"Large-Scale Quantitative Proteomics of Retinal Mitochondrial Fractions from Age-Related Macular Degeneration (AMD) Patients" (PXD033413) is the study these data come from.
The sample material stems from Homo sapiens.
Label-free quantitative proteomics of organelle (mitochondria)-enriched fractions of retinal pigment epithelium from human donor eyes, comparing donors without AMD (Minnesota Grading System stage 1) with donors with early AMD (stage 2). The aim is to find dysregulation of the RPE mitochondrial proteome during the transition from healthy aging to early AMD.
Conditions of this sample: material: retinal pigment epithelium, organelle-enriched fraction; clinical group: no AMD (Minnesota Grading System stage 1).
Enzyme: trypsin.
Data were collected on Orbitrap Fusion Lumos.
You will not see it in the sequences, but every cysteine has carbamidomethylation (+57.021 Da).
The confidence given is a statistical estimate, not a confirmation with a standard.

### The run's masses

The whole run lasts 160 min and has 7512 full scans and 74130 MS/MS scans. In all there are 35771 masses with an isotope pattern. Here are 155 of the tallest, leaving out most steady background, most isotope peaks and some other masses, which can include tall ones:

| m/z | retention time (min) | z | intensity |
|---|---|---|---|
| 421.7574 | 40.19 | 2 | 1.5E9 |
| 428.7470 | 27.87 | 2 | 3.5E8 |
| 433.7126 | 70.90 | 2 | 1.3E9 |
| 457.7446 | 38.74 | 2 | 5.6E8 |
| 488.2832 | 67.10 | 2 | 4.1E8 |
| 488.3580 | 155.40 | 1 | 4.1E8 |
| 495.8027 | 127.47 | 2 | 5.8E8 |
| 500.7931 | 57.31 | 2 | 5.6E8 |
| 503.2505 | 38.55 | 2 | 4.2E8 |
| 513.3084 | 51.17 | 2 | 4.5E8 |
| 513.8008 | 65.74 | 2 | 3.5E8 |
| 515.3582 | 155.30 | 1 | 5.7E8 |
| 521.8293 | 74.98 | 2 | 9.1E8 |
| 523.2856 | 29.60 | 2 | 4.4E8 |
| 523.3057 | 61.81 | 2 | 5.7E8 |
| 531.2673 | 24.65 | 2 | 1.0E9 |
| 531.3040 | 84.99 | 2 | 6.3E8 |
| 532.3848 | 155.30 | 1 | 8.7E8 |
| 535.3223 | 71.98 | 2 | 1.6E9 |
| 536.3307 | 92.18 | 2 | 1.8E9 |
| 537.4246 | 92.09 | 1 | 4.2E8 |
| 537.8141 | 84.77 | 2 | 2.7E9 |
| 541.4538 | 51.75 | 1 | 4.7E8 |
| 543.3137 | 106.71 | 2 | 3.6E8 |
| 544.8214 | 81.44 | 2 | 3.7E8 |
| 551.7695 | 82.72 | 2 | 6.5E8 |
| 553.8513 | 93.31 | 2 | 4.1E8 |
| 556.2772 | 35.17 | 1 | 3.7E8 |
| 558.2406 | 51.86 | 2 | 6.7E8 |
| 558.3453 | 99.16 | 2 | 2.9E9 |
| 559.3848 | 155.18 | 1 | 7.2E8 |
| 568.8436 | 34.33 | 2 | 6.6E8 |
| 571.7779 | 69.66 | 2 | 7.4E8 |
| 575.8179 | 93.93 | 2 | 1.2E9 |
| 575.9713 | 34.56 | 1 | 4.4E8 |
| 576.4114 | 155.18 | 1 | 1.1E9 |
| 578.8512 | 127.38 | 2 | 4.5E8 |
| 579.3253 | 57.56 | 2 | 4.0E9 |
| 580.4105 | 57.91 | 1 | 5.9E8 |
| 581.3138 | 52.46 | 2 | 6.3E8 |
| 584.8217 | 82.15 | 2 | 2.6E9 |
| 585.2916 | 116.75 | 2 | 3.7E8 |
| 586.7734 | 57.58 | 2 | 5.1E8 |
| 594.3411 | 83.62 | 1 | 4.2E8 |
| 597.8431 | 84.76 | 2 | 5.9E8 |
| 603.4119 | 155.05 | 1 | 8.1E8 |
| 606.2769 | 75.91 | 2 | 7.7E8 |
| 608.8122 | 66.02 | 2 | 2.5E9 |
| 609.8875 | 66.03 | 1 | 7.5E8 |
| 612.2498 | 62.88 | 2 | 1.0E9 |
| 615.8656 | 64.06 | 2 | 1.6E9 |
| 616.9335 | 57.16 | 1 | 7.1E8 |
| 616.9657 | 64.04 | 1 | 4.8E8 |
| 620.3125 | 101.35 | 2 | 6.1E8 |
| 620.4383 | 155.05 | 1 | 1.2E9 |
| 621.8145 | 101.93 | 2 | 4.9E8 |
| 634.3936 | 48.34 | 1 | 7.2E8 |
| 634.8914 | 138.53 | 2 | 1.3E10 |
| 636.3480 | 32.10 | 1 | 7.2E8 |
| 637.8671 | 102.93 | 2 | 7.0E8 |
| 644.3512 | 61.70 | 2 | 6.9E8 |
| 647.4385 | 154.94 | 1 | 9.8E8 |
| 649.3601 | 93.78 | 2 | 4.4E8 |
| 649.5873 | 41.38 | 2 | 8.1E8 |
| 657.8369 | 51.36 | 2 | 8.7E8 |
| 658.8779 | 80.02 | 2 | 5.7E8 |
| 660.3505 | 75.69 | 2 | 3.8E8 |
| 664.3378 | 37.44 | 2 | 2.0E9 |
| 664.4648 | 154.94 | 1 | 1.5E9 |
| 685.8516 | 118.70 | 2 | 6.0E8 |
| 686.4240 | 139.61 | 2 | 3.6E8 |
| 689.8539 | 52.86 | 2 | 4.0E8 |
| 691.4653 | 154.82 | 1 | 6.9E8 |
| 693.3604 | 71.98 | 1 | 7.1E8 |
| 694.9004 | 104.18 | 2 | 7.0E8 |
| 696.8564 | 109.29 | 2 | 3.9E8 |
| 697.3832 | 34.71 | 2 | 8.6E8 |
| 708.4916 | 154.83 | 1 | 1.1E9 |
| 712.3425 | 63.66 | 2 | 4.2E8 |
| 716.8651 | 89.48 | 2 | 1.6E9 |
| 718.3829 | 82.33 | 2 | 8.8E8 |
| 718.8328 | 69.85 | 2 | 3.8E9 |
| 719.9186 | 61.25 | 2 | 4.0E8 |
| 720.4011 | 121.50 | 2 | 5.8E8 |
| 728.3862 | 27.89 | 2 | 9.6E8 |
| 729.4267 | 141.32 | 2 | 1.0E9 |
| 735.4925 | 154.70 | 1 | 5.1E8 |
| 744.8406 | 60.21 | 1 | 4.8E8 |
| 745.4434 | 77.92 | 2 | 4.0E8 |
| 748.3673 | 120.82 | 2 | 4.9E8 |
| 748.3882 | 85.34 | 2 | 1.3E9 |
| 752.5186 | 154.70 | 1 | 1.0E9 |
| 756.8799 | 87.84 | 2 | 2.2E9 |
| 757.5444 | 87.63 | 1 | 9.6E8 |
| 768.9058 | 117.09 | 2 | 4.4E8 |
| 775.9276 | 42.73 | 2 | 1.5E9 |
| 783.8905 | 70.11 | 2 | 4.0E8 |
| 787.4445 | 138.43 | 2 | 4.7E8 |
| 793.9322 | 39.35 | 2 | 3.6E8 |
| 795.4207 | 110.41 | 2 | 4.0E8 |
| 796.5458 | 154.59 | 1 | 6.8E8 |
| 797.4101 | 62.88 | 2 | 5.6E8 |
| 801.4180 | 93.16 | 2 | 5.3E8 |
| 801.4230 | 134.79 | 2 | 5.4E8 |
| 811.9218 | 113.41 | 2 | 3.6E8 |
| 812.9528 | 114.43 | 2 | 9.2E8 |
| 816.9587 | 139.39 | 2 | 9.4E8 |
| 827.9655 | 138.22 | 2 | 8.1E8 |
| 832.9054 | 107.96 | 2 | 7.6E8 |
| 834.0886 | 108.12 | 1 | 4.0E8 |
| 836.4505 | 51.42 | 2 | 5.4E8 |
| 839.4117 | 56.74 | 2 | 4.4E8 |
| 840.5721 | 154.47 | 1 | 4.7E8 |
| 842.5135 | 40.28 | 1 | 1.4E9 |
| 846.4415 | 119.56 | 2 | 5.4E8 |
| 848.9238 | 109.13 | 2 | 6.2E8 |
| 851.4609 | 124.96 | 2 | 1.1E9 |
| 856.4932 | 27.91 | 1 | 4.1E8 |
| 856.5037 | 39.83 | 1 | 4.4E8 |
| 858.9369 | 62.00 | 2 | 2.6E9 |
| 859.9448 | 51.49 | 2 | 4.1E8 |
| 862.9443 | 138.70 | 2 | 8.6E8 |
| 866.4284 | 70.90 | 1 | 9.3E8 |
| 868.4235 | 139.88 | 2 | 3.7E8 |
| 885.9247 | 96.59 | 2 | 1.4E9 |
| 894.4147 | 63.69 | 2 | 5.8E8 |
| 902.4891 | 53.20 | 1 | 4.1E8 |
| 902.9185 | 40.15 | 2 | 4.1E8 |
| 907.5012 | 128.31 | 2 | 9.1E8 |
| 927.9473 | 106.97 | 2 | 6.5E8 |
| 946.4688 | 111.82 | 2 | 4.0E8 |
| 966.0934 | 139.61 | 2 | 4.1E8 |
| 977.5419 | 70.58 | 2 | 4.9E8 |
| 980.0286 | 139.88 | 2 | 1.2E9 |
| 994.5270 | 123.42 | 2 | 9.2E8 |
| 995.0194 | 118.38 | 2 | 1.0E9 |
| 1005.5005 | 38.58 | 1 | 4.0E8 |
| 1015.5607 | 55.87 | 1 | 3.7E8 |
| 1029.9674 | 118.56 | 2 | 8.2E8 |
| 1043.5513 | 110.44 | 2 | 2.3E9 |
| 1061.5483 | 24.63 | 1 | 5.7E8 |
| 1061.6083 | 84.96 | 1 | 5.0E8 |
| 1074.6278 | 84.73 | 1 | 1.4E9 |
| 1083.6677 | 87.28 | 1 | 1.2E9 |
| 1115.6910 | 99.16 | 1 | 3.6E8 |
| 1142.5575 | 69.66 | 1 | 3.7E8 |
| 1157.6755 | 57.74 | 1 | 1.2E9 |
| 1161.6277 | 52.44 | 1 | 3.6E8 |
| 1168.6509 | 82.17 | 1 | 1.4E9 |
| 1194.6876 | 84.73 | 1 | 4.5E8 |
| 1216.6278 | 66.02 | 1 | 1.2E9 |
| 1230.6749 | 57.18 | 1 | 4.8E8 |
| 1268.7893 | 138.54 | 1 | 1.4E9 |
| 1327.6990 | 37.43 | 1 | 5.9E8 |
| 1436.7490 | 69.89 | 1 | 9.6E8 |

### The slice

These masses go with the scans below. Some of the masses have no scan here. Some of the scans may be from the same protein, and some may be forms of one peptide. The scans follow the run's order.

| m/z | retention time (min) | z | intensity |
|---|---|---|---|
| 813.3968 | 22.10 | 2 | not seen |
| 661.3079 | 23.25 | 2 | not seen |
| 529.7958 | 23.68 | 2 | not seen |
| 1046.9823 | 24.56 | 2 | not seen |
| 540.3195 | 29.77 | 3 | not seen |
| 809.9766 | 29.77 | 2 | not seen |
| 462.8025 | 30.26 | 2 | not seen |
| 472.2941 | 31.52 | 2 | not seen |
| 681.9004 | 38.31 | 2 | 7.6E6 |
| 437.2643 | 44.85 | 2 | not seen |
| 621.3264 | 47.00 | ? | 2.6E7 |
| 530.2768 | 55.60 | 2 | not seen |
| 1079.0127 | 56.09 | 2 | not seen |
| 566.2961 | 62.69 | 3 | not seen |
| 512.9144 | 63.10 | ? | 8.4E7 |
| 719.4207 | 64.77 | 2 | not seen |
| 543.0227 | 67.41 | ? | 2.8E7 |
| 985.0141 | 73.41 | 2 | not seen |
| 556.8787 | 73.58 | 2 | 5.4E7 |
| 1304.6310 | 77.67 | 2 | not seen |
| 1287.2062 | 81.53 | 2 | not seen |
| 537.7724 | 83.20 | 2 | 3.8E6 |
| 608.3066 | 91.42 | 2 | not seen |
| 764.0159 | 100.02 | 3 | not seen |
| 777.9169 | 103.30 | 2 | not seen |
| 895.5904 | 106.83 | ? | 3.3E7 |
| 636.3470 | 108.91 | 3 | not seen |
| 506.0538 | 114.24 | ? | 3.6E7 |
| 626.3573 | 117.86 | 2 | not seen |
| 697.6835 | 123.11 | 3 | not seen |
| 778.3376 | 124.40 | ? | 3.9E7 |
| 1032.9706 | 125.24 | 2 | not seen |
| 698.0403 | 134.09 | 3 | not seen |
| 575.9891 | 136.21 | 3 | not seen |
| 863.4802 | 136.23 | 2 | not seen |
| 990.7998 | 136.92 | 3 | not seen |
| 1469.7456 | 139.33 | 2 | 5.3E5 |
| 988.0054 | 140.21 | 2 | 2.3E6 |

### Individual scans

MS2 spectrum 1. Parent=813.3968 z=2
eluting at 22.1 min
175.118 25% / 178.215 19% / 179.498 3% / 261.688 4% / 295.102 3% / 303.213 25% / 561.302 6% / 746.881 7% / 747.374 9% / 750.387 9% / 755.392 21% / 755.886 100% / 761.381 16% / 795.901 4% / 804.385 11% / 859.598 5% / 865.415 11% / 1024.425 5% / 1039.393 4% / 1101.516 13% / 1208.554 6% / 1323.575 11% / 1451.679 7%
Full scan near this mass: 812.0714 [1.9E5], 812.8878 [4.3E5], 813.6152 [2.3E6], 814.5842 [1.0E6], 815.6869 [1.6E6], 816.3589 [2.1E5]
Fragment ions: y1 +R at 175.118, y2 +K at 303.213, b11 at 1208.554, b12 +D at 1323.575, b13 +K at 1451.679, p-H2O++ at 804.385
Proposed sequence: M[Oxidation]TAWTM[Oxidation]GARGLDKR
Conf.: weak

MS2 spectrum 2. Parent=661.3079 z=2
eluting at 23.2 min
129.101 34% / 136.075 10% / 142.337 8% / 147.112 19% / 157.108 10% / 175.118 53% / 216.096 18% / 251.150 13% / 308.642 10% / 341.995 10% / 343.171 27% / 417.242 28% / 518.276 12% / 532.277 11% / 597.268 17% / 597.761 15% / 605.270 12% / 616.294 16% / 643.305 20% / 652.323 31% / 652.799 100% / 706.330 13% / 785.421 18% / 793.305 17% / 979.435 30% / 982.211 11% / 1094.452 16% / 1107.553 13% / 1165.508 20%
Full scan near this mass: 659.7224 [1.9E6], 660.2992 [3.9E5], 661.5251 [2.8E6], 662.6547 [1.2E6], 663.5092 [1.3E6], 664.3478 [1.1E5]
Fragment ions: y1 +R at 175.118, y6 at 706.330, y8 +CL at 979.435, y9 +D at 1094.452, y10 +A at 1165.508, b3 +RAD at 343.171, b5 +CL at 616.294, b5++ at 308.642, y1-H2O at 157.108, p-NH3++ at 652.799
Proposed sequence: RADCLTQCAAR
Conf.: very strong

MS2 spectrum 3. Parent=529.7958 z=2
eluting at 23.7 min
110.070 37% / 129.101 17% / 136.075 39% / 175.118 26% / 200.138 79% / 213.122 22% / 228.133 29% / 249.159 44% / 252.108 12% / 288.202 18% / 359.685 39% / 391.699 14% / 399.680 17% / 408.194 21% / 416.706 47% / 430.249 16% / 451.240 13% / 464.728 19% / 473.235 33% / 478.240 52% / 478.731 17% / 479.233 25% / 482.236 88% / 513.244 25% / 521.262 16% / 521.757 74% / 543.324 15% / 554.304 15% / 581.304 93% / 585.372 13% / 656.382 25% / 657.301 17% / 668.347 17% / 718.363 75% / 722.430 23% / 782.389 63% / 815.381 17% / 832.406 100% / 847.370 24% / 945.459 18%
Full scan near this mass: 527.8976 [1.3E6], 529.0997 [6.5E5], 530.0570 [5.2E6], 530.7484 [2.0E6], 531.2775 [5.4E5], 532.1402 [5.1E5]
Fragment ions: y1 +R at 175.118, y2 +L at 288.202, y5 +SPL at 585.372, y6 +H at 722.430, y7++ +H at 430.249, Imm-H at 110.070
Proposed sequence: AQHHSPLLR
Conf.: strong
Looks chimeric with: NLNHVSYGR, 2+, precursor 530.27. Ions: b2 at 228.133, b4 at 479.233, y4 at 482.236, y5 at 581.304, y6 at 718.363, y7 at 832.406

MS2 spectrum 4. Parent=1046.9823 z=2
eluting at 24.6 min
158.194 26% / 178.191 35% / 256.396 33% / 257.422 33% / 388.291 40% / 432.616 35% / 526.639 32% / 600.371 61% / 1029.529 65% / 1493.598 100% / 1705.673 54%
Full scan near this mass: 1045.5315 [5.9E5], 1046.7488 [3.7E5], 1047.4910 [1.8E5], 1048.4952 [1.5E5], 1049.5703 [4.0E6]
Fragment ions: y3 +IKK at 388.291, y5 +PD at 600.371, b12 at 1493.598, b14 +PD at 1705.673
Proposed sequence: MRPYQSNQEDEDPDIKK
Conf.: weak

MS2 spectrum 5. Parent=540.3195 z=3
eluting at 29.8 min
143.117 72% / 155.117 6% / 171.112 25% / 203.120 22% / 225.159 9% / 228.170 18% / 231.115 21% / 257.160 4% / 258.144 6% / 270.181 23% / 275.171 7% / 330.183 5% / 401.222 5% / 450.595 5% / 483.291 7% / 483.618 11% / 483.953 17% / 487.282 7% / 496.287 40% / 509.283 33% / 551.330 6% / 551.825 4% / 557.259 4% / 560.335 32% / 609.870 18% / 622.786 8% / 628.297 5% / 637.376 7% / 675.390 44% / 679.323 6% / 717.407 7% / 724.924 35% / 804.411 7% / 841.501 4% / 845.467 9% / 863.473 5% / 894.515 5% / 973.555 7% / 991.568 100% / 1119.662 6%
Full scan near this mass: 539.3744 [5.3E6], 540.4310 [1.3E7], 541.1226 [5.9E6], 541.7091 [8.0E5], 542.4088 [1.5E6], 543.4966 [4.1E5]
Fragment ions: y2 +QK at 275.171, y4 +PH at 509.283, y5 +K at 637.376, y8 +GSI at 894.515, y9 +P at 991.568, y9++ at 496.287, y10 +K at 1119.662, y10++ at 560.335, y11++ +V at 609.870, y12++ +M at 675.390, y12+++ at 450.595, y13++ +V at 724.924, y13+++ at 483.618, b2 +GL at 171.112, b3 +V at 270.181, b4 +M at 401.222, y2-H2O at 257.160, y2-NH3 at 258.144, y9-H2O at 973.555, y9-H2O++ at 487.282, y10-H2O++ at 551.330, y10-NH3++ at 551.825, a2 at 143.117, internal VM-CO at 203.120, internal VK at 228.170, internal VM at 231.115, internal VMV at 330.183, internal PGSIK at 483.291, y13+++ isotope at 483.953
Proposed sequence: GLVMVKPGSIKPHQK
Conf.: very strong

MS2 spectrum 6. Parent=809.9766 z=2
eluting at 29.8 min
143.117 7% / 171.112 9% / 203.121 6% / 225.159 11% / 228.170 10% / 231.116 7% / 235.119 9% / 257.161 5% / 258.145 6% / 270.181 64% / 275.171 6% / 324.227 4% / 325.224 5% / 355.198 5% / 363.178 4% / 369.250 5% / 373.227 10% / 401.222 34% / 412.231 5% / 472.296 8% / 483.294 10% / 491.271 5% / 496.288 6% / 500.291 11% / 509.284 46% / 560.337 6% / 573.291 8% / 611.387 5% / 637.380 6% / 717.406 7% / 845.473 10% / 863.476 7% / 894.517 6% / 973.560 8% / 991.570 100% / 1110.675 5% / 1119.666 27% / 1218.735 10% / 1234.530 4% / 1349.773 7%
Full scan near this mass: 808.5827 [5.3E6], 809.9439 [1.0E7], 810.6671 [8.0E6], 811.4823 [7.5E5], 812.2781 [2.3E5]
The same neutral mass as scan 5, at another charge and at about the same time. Recurring here: scan 5's y2, y4, y5, y8, y9, y9++, y10 and y10++.
Fragment ions: y2 +QK at 275.171, y3 +H at 412.231, y4 +P at 509.284, y5 +K at 637.380, y8 +GSI at 894.517, y9 +P at 991.570, y9++ at 496.288, y10 +K at 1119.666, y10++ at 560.337, y11 +V at 1218.735, y12 +M at 1349.773, b2 +GL at 171.112, b3 +V at 270.181, b4 +M at 401.222, b5 +V at 500.291, b11 at 1110.675, y2-H2O at 257.161, y2-NH3 at 258.145, y4-H2O at 491.271, y9-H2O at 973.560, a2 at 143.117, a4 at 373.227, a5 at 472.296, internal VM-CO at 203.121, internal VK at 228.170, internal VM at 231.116, internal PH at 235.119, internal VKP at 325.224, internal PGSI at 355.198, internal PHQ at 363.178, internal PGSIK at 483.294
Proposed sequence: GLVMVKPGSIKPHQK
Conf.: very strong

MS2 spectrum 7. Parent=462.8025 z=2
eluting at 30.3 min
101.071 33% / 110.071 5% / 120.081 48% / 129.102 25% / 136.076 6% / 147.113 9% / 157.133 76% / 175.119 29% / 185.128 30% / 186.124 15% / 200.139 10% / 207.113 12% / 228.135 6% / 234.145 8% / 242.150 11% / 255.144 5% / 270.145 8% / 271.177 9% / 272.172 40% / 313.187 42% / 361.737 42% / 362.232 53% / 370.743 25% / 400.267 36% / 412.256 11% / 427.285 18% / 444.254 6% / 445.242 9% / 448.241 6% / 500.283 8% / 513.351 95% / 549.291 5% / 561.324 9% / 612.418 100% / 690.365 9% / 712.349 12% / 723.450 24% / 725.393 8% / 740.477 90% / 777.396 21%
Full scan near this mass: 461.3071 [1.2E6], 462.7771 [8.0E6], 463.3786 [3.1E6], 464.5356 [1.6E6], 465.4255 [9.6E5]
Fragment ions: y1 +R at 175.119, y2 +P at 272.172, y3 +K at 400.267, y4 +L at 513.351, y5 +V at 612.418, y6 +Q at 740.477, y6++ at 370.743, y7++ +L at 427.285, b2 +AL at 185.128, b3 +Q at 313.187, b4 +V at 412.256, y2-NH3 at 255.144, y6-NH3 at 723.450, y6-NH3++ at 362.232, a2 at 157.133, internal QV-CO at 200.139, internal QV at 228.135, internal LQ at 242.150, Imm-Q at 101.071
Proposed sequence: ALQVLKPR
Conf.: very strong
Looks chimeric with: FSELTAEK, 2+, precursor 462.74. Ions: y1 at 147.113, y4 at 448.241, y5 at 561.324, y6 at 690.365, y7 at 777.396

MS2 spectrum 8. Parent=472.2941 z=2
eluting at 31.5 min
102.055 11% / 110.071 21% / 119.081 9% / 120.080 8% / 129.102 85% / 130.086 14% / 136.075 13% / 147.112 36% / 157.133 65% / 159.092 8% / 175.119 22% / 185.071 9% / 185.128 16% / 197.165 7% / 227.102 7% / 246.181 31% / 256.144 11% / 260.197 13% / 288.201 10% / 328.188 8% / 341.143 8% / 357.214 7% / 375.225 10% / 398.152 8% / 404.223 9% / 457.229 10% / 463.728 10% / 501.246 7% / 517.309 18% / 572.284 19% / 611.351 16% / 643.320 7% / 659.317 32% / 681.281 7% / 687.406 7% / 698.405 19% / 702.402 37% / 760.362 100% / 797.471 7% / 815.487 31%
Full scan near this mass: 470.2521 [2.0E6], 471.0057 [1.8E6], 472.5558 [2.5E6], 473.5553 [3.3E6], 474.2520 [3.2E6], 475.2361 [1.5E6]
Fragment ions: y1 +K at 147.112, y2 +V at 246.181, y3 +E at 375.225, y6 +EVV at 702.402, y7 +L at 815.487, b6 at 698.405, b7 +V at 797.471, y1-H2O at 129.102, y1-NH3 at 130.086, y3-H2O at 357.214, internal EVV at 328.188, internal EVVE at 457.229, Imm-E at 102.055
Proposed sequence: KLEVVEVK
Conf.: very strong

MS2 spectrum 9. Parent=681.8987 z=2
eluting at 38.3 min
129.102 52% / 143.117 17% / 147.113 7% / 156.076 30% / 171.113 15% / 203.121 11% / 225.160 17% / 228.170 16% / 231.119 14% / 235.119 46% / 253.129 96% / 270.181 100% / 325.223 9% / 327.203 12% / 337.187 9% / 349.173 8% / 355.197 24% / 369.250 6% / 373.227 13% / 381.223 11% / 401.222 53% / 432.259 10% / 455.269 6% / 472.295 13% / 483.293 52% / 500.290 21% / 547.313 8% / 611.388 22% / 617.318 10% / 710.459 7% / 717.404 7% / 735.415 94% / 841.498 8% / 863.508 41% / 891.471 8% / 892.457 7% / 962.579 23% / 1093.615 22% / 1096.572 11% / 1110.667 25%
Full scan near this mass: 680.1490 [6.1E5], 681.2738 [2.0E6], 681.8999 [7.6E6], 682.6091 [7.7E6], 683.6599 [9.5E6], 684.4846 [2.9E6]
Compared with scan 5, this peptide measures about 256.15 Da lighter. Shared peaks include scan 5's b2, b3 and b4. Moved by the same mass, divided by the ion's charge: that scan's y4 to 253.129 (y2 here), y5 to 381.223 (y3 here), y9 to 735.415 (y7 here), y10 to 863.508 (y8 here), y10++ to 432.259 (y8++ here).
Fragment ions: y1 +H at 156.076, y2 +P at 253.129, y3 +K at 381.223, y7 at 735.415, y8 +K at 863.508, y8++ at 432.259, y9 +V at 962.579, y10 +M at 1093.615, y10++ at 547.313, b2 +GL at 171.113, b3 +V at 270.181, b4 +M at 401.222, b5 +V at 500.290, b11 at 1110.667, y2-H2O at 235.119, y7-H2O at 717.404, a2 at 143.117, a4 at 373.227, a5 at 472.295, internal VK at 228.170, internal VKP at 325.223, internal PGSI at 355.197, internal PGSIK at 483.293
Proposed sequence: GLVMVKPGSIKPH
Conf.: very strong

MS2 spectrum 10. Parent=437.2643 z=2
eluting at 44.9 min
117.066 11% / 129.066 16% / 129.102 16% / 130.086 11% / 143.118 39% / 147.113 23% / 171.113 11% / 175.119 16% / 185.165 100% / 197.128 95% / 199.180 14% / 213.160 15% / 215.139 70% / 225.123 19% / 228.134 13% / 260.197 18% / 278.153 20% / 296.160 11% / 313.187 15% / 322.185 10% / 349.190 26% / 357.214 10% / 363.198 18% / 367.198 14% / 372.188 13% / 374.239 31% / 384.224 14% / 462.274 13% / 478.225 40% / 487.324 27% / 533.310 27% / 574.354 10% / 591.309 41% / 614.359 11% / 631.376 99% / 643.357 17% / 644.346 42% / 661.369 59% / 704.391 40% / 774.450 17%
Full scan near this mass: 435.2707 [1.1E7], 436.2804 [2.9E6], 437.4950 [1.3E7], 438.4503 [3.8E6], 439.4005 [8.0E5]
Fragment ions: y1 +K at 147.113, y2 +M at 278.153, y3 +A at 349.190, y4 +L at 462.274, y5 +A at 533.310, y6 +Q at 661.369, y7 +I at 774.450, b2 +VI at 213.160, y1-H2O at 129.102, y1-NH3 at 130.086, y6-NH3 at 644.346, a2 at 185.165, internal IQA at 313.187, internal QALA at 384.224
Proposed sequence: VIQALAMK
Conf.: very strong
Looks chimeric with: GLLLDTSR, 2+, precursor 437.75. Ions: b2 at 171.113, y1 at 175.119, y3 at 363.198, y4 at 478.225, y5 at 591.309, y6 at 704.391

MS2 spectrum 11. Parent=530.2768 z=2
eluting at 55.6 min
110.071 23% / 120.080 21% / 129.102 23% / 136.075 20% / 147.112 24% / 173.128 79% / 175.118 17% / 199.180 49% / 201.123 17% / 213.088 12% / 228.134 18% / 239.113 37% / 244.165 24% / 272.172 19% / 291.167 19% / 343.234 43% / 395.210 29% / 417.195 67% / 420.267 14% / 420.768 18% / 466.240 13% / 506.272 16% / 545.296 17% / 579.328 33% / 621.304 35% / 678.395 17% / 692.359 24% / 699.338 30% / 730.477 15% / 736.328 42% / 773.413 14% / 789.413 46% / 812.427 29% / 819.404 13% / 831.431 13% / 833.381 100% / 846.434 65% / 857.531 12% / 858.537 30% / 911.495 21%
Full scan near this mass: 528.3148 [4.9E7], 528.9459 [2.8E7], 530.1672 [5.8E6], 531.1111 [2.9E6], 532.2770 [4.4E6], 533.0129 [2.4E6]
Fragment ions: y1 +K at 147.112, y3 +PV at 343.234, y5 +SD at 545.296, y6 +F at 692.359, y7 +P at 789.413, y7++ at 395.210, y8 +G at 846.434, y1-H2O at 129.102, Imm-F at 120.080
Proposed sequence: GGVGPFSDPVK
Conf.: very strong

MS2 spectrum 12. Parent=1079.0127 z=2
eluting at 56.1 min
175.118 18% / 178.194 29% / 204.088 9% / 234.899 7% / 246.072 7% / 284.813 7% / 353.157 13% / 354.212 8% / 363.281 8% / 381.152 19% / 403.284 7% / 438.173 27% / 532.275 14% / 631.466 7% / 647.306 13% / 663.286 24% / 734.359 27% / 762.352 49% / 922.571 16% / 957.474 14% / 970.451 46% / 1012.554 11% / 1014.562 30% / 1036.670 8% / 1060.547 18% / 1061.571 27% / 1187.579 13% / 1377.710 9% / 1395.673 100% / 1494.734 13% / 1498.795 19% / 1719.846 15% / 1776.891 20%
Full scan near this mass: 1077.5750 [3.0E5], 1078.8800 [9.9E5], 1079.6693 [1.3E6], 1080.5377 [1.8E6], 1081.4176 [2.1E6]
Fragment ions: y1 +R at 175.118, y4 +ELD at 532.275, y5 +D at 647.306, y8 +PPE at 970.451, y12 at 1395.673, y13 +V at 1494.734, y15 +PQ at 1719.846, y16 +G at 1776.891, y17++ +H at 957.474, b4 at 381.152, b5 +G at 438.173, b7 +PQ at 663.286, b8 +V at 762.352, b12 at 1187.579, a4 at 353.157, a8 at 734.359
Proposed sequence: GGEHGPQVPLSQPPEDELDR
Conf.: strong

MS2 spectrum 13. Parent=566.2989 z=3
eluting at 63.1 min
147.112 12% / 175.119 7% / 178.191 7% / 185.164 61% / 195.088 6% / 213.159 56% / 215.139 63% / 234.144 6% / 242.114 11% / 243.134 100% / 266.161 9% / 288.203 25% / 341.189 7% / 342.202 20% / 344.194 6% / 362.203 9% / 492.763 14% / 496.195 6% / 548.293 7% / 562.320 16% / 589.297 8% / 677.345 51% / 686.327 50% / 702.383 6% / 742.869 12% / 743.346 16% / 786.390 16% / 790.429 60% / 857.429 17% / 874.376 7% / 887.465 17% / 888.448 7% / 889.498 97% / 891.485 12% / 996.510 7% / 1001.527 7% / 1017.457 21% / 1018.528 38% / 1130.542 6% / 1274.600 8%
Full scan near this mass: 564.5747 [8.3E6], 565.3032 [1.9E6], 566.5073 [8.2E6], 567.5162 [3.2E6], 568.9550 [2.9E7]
Fragment ions: y1 +K at 147.112, y3 +GH at 341.189, y7 at 786.390, y8 +A at 857.429, y9 +C at 1017.457, y10 +L at 1130.542, y12 +GS at 1274.600, y13++ +P at 686.327, y14++ +L at 742.869, b2 +IV at 213.159, y2-H2O at 266.161, a2 at 185.164, internal PGS at 242.114
Proposed sequence: IVLPGSLCAGYPQGHK
Conf.: very strong
Looks chimeric with: IEVLDSLQSK, 2+, precursor 566.32. Ions: y2 at 234.144, b2 at 243.134, b3 at 342.202, y3 at 362.203, y5 at 562.320, y6 at 677.345, y7 at 790.429, y8 at 889.498

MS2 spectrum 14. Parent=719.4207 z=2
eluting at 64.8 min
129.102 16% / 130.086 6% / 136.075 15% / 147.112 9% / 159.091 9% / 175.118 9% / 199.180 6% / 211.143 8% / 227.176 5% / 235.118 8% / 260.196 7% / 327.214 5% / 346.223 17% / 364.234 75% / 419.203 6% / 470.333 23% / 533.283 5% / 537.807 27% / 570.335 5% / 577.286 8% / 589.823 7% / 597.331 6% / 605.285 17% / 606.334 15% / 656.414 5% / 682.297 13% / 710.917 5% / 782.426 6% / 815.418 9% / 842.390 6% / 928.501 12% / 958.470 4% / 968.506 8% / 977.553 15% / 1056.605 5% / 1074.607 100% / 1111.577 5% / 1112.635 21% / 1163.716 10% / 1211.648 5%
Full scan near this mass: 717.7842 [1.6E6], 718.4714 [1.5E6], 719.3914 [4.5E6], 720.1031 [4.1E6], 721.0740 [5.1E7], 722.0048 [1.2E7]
Fragment ions: y1 +K at 147.112, y2 +I at 260.196, y4 +PL at 470.333, y5 +W at 656.414, y8 +PSH at 977.553, y9 +P at 1074.607, y9++ at 537.807, y10 +H at 1211.648, y10++ at 606.334, b2 +LL at 227.176, b3 +H at 364.234, b7 at 782.426, b8 +W at 968.506, b9++ +P at 533.283, b10++ +L at 589.823, y1-H2O at 129.102, y1-NH3 at 130.086, y9-H2O at 1056.605, y10-H2O++ at 597.331, b3-H2O at 346.223, a2 at 199.180, internal PL at 211.143, internal HP at 235.118, internal HPPS at 419.203, internal PPSHW at 605.285, Imm-W at 159.091
Proposed sequence: LLHPPSHWPLIK
Conf.: very strong

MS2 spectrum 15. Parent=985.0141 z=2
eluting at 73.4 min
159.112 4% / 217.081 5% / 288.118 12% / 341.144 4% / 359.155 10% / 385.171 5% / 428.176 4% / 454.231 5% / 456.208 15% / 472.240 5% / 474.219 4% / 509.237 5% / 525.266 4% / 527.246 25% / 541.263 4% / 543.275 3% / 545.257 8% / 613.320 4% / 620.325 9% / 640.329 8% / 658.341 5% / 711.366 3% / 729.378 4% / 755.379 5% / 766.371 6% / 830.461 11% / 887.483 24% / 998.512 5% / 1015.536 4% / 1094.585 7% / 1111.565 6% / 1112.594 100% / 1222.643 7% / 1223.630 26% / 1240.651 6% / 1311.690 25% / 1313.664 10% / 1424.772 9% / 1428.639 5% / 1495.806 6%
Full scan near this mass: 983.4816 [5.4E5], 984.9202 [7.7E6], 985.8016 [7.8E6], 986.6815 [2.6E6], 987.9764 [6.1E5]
Fragment ions: y6 at 620.325, y8 +PL at 830.461, y9 +G at 887.483, y10 +Q at 1015.536, y11 +P at 1112.594, y12 +Q at 1240.651, y13 +A at 1311.690, y14 +L at 1424.772, y15 +A at 1495.806, b5 at 474.219, b6 +A at 545.257, b7 +L at 658.341, b8 +A at 729.378, y10-NH3 at 998.512, y11-H2O at 1094.585, y12-H2O at 1222.643, y12-NH3 at 1223.630, b4-H2O at 385.171, b5-H2O at 456.208, b6-H2O at 527.246, b7-H2O at 640.329, b8-H2O at 711.366, a2 at 159.112, internal SE at 217.081, internal SEA at 288.118, internal SEAA at 359.155
Proposed sequence: SVSEAALAQPQGPLGTDSLK
Conf.: strong

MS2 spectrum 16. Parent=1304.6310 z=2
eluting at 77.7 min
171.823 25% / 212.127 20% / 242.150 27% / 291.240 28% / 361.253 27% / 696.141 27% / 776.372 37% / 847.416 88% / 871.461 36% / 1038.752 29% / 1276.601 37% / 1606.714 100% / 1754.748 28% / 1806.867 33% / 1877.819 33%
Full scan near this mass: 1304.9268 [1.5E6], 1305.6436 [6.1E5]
Fragment ions: y7 at 776.372, y8 +A at 847.416, y12 at 1276.601, y16 at 1606.714, b2 +IQ at 242.150, b9-H2O at 871.461
Proposed sequence: IQTSLTSASLGSADENSVAQADDSLK
Conf.: weak

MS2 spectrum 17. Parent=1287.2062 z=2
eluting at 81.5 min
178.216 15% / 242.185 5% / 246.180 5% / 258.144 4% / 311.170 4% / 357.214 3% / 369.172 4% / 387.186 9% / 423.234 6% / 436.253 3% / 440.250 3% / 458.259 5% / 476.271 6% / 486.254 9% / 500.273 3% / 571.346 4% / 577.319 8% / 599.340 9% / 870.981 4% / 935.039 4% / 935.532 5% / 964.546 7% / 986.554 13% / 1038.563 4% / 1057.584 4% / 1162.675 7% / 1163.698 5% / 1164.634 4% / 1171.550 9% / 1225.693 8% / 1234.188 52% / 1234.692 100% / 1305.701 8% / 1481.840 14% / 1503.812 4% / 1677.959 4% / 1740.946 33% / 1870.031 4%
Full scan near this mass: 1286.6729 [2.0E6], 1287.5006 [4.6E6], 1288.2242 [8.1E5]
Fragment ions: b3 +VTG at 258.144, b4 +E at 387.186, b5 +I at 500.273, b6 +V at 599.340, b14 at 1305.701, b4-H2O at 369.172, a6 at 571.346
Proposed sequence: VTGEIVLITGAGHGIGRLTAYEFAK
Conf.: weak

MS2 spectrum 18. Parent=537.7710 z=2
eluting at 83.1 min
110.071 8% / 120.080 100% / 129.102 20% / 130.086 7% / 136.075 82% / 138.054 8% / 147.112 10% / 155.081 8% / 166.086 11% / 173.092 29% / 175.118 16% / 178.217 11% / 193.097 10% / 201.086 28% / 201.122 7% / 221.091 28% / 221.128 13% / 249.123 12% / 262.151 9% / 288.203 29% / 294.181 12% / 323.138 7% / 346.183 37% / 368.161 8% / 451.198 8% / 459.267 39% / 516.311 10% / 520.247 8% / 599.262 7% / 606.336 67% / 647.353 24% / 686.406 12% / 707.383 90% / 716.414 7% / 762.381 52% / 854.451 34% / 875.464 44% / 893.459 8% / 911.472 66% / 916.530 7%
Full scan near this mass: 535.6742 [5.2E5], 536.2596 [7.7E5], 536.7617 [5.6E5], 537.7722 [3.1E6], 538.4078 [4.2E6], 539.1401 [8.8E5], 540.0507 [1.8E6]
Fragment ions: y1 +R at 175.118, y3 +GN at 346.183, y4 +L at 459.267, y5 +F at 606.336, y6 +T at 707.383, y7 +F at 854.451, y8 +G at 911.472, b2 +YG at 221.091, b3 +F at 368.161, y8-H2O at 893.459, b4-H2O at 451.198, a2 at 193.097, internal FT-CO at 221.128, internal FT at 249.123, Imm-F at 120.080, Imm-Y at 136.075
Proposed sequence: YGFTFLGNR
Conf.: very strong
Looks chimeric with: AEIDMLDIR, 2+, precursor 538.28. Ions: b2 at 201.086, y2 at 288.203, y4 at 516.311, y5 at 647.353, y6 at 762.381, y7 at 875.464

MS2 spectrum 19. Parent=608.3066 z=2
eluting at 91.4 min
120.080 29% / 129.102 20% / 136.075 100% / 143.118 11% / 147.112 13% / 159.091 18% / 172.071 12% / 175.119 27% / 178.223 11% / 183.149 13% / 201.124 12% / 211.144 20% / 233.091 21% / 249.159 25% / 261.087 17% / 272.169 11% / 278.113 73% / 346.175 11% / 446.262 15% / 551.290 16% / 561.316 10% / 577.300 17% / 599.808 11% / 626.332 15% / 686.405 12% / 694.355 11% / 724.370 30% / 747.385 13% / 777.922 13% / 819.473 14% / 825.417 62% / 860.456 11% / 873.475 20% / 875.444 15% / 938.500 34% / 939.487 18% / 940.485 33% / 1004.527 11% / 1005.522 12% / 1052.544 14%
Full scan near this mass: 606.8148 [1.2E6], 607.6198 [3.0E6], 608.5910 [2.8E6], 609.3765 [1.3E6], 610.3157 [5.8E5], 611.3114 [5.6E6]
Fragment ions: y1 +K at 147.112, y4 +GLE at 446.262, y5 +M at 577.300, y6 +F at 724.370, y7 +T at 825.417, y8 +I at 938.500, y9 +N at 1052.544, b2 +YN at 278.113, y1-H2O at 129.102, b2-NH3 at 261.087, Imm-F at 120.080, Imm-Y at 136.075
Proposed sequence: YNITFMGLEK
Conf.: very strong

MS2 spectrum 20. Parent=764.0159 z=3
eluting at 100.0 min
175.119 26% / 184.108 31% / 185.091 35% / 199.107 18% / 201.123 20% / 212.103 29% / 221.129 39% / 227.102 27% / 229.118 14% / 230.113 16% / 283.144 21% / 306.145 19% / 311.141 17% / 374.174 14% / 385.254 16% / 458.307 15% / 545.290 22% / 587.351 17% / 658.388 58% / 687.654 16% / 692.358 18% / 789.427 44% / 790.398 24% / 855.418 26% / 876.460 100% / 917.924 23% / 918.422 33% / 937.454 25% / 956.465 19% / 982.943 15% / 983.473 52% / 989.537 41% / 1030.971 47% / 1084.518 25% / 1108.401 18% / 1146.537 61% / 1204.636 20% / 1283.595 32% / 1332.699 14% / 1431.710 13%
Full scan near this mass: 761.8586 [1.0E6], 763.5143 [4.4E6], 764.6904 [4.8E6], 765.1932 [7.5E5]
Fragment ions: y1 +R at 175.119, y3 +PL at 385.254, y4 +C at 545.290, y5 +F at 692.358, y6 +Y at 855.418, y7 +Q at 983.473, y8 +Y at 1146.537, y9 +H at 1283.595, y13++ at 917.924, y15++ +PE at 1030.971, y15+++ at 687.654, b2 +QT at 230.113, b2-H2O at 212.103, internal PEF at 374.174, y13++ isotope at 918.422
Proposed sequence: QTPEFEQFHYQYFCPLR
Conf.: very strong

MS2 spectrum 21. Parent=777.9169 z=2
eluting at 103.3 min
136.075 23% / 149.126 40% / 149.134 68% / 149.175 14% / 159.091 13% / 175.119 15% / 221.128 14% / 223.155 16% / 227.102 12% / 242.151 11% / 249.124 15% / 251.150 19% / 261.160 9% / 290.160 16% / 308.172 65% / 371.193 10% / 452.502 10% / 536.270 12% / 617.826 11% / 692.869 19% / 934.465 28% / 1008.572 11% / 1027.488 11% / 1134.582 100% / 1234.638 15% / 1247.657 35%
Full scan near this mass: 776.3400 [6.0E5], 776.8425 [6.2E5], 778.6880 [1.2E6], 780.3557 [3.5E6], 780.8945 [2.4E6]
Fragment ions: y1 +R at 175.119, y8 at 934.465, y10 +SI at 1134.582, y11 +I at 1247.657, y12++ +H at 692.869, b3 +AVH at 308.172, b3-H2O at 290.160, internal HI-CO at 223.155, internal HI at 251.150
Proposed sequence: AVHISIMEGLESLR
Conf.: strong

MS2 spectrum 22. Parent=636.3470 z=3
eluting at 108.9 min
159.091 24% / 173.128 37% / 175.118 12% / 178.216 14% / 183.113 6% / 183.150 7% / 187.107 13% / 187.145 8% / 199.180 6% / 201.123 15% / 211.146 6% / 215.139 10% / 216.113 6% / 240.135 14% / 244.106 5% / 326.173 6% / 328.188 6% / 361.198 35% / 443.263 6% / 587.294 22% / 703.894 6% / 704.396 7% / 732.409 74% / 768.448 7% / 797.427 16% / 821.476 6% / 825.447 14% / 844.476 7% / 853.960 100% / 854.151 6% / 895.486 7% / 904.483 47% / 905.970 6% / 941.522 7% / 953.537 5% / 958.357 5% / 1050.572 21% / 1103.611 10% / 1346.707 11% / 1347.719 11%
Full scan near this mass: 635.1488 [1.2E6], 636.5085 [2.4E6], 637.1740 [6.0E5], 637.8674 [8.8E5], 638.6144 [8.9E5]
Fragment ions: y1 +R at 175.118, y2 +W at 361.198, y4 +PE at 587.294, y6 +PL at 797.427, y9 +PGV at 1050.572, y12++ +SLR at 703.894, y13++ +G at 732.409, y14++ +W at 825.447, y15++ +G at 853.960, y16++ +T at 904.483, b2 +VT at 201.123, b2-H2O at 183.113, b3-H2O at 240.135, a2 at 173.128, internal PL-CO at 183.150, internal PL at 211.146, internal GW-CO at 216.113, internal GW at 244.106, Imm-W at 159.091, y12++ isotope at 704.396
Proposed sequence: VTGWGSLRPGVPLPEWR
Conf.: very strong

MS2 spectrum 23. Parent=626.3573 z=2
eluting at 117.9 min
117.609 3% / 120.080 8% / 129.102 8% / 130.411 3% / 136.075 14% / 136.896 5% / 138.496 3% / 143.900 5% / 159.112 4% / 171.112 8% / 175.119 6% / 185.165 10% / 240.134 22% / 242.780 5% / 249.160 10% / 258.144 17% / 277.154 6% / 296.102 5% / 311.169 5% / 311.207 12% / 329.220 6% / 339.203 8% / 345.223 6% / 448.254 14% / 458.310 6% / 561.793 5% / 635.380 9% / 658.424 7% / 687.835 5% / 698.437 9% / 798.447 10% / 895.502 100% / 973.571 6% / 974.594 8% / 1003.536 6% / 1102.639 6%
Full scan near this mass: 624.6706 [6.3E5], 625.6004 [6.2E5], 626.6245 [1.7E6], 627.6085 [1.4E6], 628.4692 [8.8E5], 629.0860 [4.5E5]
Fragment ions: y1 +R at 175.119, y5 at 635.380, y6 +Y at 798.447, y7 +P at 895.502, y7++ at 448.254, b2 +LG at 171.112, b3 +S at 258.144, b3-H2O at 240.134, b4-H2O at 339.203, Imm-F at 120.080, Imm-Y at 136.075
Proposed sequence: LGSVPYSLLFR
Conf.: very strong

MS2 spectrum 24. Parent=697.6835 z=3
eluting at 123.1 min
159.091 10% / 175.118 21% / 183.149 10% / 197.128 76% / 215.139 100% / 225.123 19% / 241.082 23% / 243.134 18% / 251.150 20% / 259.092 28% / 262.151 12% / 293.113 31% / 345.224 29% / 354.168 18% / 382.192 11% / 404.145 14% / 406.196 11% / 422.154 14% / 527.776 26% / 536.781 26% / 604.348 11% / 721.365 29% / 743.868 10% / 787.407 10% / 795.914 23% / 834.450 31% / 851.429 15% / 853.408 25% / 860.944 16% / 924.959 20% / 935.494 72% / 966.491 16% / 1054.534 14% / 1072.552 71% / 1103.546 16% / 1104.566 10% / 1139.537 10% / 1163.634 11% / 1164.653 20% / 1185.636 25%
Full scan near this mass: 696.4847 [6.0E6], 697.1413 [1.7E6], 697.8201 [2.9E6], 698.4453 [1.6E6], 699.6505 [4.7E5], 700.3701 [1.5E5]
Fragment ions: y1 +R at 175.118, y3 +AV at 345.224, y6 +NFD at 721.365, y7 +L at 834.450, y8 +T at 935.494, y9 +H at 1072.552, y9++ at 536.781, y10 +L at 1185.636, y13++ +YEL at 795.914, y15++ +EE at 924.959, b2 +EI at 243.134, y9-H2O at 1054.534, y9-H2O++ at 527.776, y13-NH3++ at 787.407, y14-H2O++ at 851.429, b2-H2O at 225.123, b3-H2O at 354.168, a2 at 215.139, internal EE-H2O at 241.082, internal LH at 251.150, internal EE at 259.092, internal EY at 293.113, internal EEY-H2O at 404.145, internal YEL at 406.196, internal EEY at 422.154
Proposed sequence: EIEEYELLHTLNFDAVR
Conf.: very strong

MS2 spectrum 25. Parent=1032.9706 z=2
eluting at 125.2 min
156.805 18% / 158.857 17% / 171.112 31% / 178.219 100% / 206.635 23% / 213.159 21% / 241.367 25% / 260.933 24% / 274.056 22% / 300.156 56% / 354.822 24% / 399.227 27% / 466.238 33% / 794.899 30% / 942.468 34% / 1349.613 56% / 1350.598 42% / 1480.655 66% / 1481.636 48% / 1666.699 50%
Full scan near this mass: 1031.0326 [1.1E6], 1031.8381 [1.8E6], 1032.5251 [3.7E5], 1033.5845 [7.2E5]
Fragment ions: y3 +YQR at 466.238, y7 at 942.468, y10 +DEY at 1349.613, y11 +M at 1480.655, y12 +W at 1666.699, b2 +VA at 171.112, b3 +E at 300.156, b4 +V at 399.227
Proposed sequence: VAEVWMDEYAEYIYQR
Conf.: strong

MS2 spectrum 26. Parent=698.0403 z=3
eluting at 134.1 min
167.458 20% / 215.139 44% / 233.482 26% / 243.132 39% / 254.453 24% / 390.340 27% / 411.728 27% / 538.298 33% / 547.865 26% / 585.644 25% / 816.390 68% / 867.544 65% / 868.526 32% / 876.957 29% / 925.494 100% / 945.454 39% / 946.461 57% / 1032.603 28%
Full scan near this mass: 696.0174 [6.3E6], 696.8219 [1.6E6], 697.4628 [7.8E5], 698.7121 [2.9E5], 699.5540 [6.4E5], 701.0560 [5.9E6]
Fragment ions: y4 at 538.298, y6 +YD at 816.390, y15++ at 925.494, b2 +LE at 243.132, a2 at 215.139
Proposed sequence: LEPTERPLQIVYDYLSR
Conf.: strong

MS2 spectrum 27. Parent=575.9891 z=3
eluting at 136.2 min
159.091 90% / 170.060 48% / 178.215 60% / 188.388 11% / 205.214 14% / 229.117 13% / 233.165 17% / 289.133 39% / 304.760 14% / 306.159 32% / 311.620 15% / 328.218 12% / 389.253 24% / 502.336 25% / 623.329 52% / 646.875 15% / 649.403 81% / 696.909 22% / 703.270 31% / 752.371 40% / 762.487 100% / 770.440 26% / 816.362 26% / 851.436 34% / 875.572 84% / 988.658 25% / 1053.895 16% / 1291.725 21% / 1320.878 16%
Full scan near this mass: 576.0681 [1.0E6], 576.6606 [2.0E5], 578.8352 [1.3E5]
Fragment ions: y3 +NKK at 389.253, y4 +L at 502.336, y5 +F at 649.403, y6 +L at 762.487, y7 +I at 875.572, y8 +I at 988.658, y12++ at 696.909, y13++ +F at 770.440, a2 at 306.159, Imm-W at 159.091
Proposed sequence: WFTDTSIILFLNKK
Conf.: very strong

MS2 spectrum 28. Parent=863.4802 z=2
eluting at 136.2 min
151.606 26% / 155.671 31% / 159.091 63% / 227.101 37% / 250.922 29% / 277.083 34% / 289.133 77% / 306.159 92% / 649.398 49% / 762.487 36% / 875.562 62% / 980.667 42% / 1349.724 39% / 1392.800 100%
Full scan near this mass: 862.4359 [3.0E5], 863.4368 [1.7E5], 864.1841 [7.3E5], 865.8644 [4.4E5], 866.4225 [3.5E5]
Same neutral mass as scan 27, in a different charge state and at about the same time. Recurring here: that scan's y5, y6 and y7.
Fragment ions: y5 at 649.398, y6 +L at 762.487, y7 +I at 875.562, y12 at 1392.800, a2 at 306.159, Imm-W at 159.091
Proposed sequence: WFTDTSIILFLNKK
Conf.: strong

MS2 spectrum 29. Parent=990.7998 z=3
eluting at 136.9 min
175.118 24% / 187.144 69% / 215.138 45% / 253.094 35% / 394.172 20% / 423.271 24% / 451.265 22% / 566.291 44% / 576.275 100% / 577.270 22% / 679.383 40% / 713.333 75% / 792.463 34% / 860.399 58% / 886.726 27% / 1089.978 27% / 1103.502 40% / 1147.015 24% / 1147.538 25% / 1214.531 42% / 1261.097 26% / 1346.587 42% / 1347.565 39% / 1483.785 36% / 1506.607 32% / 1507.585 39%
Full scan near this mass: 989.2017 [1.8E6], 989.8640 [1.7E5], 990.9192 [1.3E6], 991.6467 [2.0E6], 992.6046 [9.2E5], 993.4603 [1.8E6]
Fragment ions: y1 +R at 175.118, y5 at 576.275, y6 +H at 713.333, y7 +F at 860.399, y9 +NE at 1103.502, y11 +DQ at 1346.587, y12 +C at 1506.607, y18++ at 1089.978, b2 +TI at 215.138, b4 +VH at 451.265, b5 +D at 566.291, b6 +L at 679.383, b7 +L at 792.463, y10-NH3 at 1214.531, b22-H2O++ at 1261.097, a2 at 187.144, a4 at 423.271, internal HD at 253.094
Proposed sequence: TIVHDLLTTVEELCDQNEFHGSQER
Conf.: very strong

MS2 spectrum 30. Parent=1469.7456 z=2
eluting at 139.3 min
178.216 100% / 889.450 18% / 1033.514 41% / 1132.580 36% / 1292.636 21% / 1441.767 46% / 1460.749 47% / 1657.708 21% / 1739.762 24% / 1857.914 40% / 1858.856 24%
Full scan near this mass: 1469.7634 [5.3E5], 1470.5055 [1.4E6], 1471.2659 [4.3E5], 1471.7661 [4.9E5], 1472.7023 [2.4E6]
Fragment ions: y8 at 889.450, y10 +GS at 1033.514, y11 +V at 1132.580, y14 +PVI at 1441.767, y18 at 1857.914, p-H2O++ at 1460.749
Proposed sequence: ELLTEFGYKGEETPVIVGSALCALEGR
Conf.: weak

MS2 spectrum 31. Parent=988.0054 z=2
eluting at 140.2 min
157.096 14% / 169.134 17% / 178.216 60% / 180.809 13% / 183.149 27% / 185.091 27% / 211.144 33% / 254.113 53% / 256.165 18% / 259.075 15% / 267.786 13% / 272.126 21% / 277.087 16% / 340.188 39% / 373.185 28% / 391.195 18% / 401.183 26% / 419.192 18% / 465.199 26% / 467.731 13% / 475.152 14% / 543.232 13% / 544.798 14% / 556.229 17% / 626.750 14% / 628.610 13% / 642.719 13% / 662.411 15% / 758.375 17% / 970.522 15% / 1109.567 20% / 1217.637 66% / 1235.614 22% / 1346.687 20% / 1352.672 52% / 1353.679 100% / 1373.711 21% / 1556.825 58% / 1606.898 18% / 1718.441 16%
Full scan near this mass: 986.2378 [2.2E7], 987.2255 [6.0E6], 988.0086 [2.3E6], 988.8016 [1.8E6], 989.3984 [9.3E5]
Fragment ions: y6 at 662.411, y11 at 1217.637, y12 +E at 1346.687, y14 +PL at 1556.825, b2 +SP at 185.091, b3 +S at 272.126, b4 +F at 419.192, b7 +PLE at 758.375, b3-H2O at 254.113, b4-H2O at 401.183, a2 at 157.096, a4 at 391.195, internal AIA at 256.165, internal PLE at 340.188, internal PDDEV at 556.229
Proposed sequence: SPSFPLEPDDEVFLAIAK
Conf.: strong

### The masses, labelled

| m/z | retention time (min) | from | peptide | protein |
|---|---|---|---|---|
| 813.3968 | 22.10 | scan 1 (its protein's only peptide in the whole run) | M[Oxidation]TAWTM[Oxidation]GARGLDKR (uncertain) | RIN2, if the peptide is right (rests on one peptide) |
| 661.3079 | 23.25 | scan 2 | RADCLTQCAAR | P3H3 |
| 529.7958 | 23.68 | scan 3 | AQHHSPLLR | PEX12 |
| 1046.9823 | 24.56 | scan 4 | MRPYQSNQEDEDPDIKK (uncertain) | RASGRF2, if the peptide is right |
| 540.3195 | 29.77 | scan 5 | GLVMVKPGSIKPHQK | TUFM |
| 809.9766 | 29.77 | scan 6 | GLVMVKPGSIKPHQK | TUFM |
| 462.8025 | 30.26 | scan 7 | ALQVLKPR | GDE1 |
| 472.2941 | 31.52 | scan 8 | KLEVVEVK | PTPRM |
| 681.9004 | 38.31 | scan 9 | GLVMVKPGSIKPH | TUFM |
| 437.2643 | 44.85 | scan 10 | VIQALAMK | LRPPRC |
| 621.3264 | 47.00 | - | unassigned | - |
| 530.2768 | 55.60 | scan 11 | GGVGPFSDPVK | MERTK |
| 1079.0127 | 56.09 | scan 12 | GGEHGPQVPLSQPPEDELDR | TRIP6 |
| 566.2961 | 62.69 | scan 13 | IVLPGSLCAGYPQGHK | PRSS33 |
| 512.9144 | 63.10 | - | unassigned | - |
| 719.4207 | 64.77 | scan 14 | LLHPPSHWPLIK | CTNNB1 |
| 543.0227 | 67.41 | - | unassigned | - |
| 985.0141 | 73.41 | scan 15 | SVSEAALAQPQGPLGTDSLK | LIPE |
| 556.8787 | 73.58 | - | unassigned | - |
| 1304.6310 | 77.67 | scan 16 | IQTSLTSASLGSADENSVAQADDSLK (uncertain) | TSC2, if the peptide is right |
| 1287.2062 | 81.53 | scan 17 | VTGEIVLITGAGHGIGRLTAYEFAK (uncertain) | HSD17B11, if the peptide is right |
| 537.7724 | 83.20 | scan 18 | YGFTFLGNR | ATP11C |
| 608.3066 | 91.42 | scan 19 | YNITFMGLEK | HDAC11 |
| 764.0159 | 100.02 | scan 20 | QTPEFEQFHYQYFCPLR | FRMD5 |
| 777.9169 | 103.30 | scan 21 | AVHISIMEGLESLR | FRMD5 |
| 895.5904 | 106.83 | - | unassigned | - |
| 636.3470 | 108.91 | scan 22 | VTGWGSLRPGVPLPEWR | PRSS33 |
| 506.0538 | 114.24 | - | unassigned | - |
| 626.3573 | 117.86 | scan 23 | LGSVPYSLLFR | TSC2 |
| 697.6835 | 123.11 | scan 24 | EIEEYELLHTLNFDAVR | ATP11C |
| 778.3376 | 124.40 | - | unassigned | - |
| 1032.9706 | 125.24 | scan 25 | VAEVWMDEYAEYIYQR | GALNT10 |
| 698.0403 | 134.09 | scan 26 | LEPTERPLQIVYDYLSR | PHLPP2 |
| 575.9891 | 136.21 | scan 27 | WFTDTSIILFLNKK | GNAI2 (or a close relative) |
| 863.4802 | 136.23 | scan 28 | WFTDTSIILFLNKK | GNAI2 (or a close relative) |
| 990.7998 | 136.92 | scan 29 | TIVHDLLTTVEELCDQNEFHGSQER | TSC2 |
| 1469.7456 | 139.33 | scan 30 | ELLTEFGYKGEETPVIVGSALCALEGR (uncertain) | TUFM, if the peptide is right |
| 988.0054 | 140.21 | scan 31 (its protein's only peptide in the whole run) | SPSFPLEPDDEVFLAIAK | TBC1D7 (rests on one peptide) |

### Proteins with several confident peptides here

- Scans 5, 6 and 9: 2 peptides of Elongation factor Tu, mitochondrial (TUFM, P49411). These scans cover residues 340-354 of its 455 residues. Scan 30 may belong here too.
- Scans 13 and 22: 2 peptides of Serine protease 33 (PRSS33, Q8NF86). These scans cover residues 162-178 and 209-224 of its 280 residues.
- Scans 18 and 24: 2 peptides of Phospholipid-transporting ATPase IG (ATP11C, Q8NB49). These scans cover residues 511-519 and 531-547 of its 1132 residues.
- Scans 20 and 21: 2 peptides of FERM domain-containing protein 5 (FRMD5, Q7Z6J6). These scans cover residues 371-384 and 537-553 of its 570 residues.
- Scans 23 and 29: 2 peptides of Tuberin (TSC2, P49815). These scans cover residues 382-406 and 681-691 of its 1807 residues. Scan 16 may belong here too.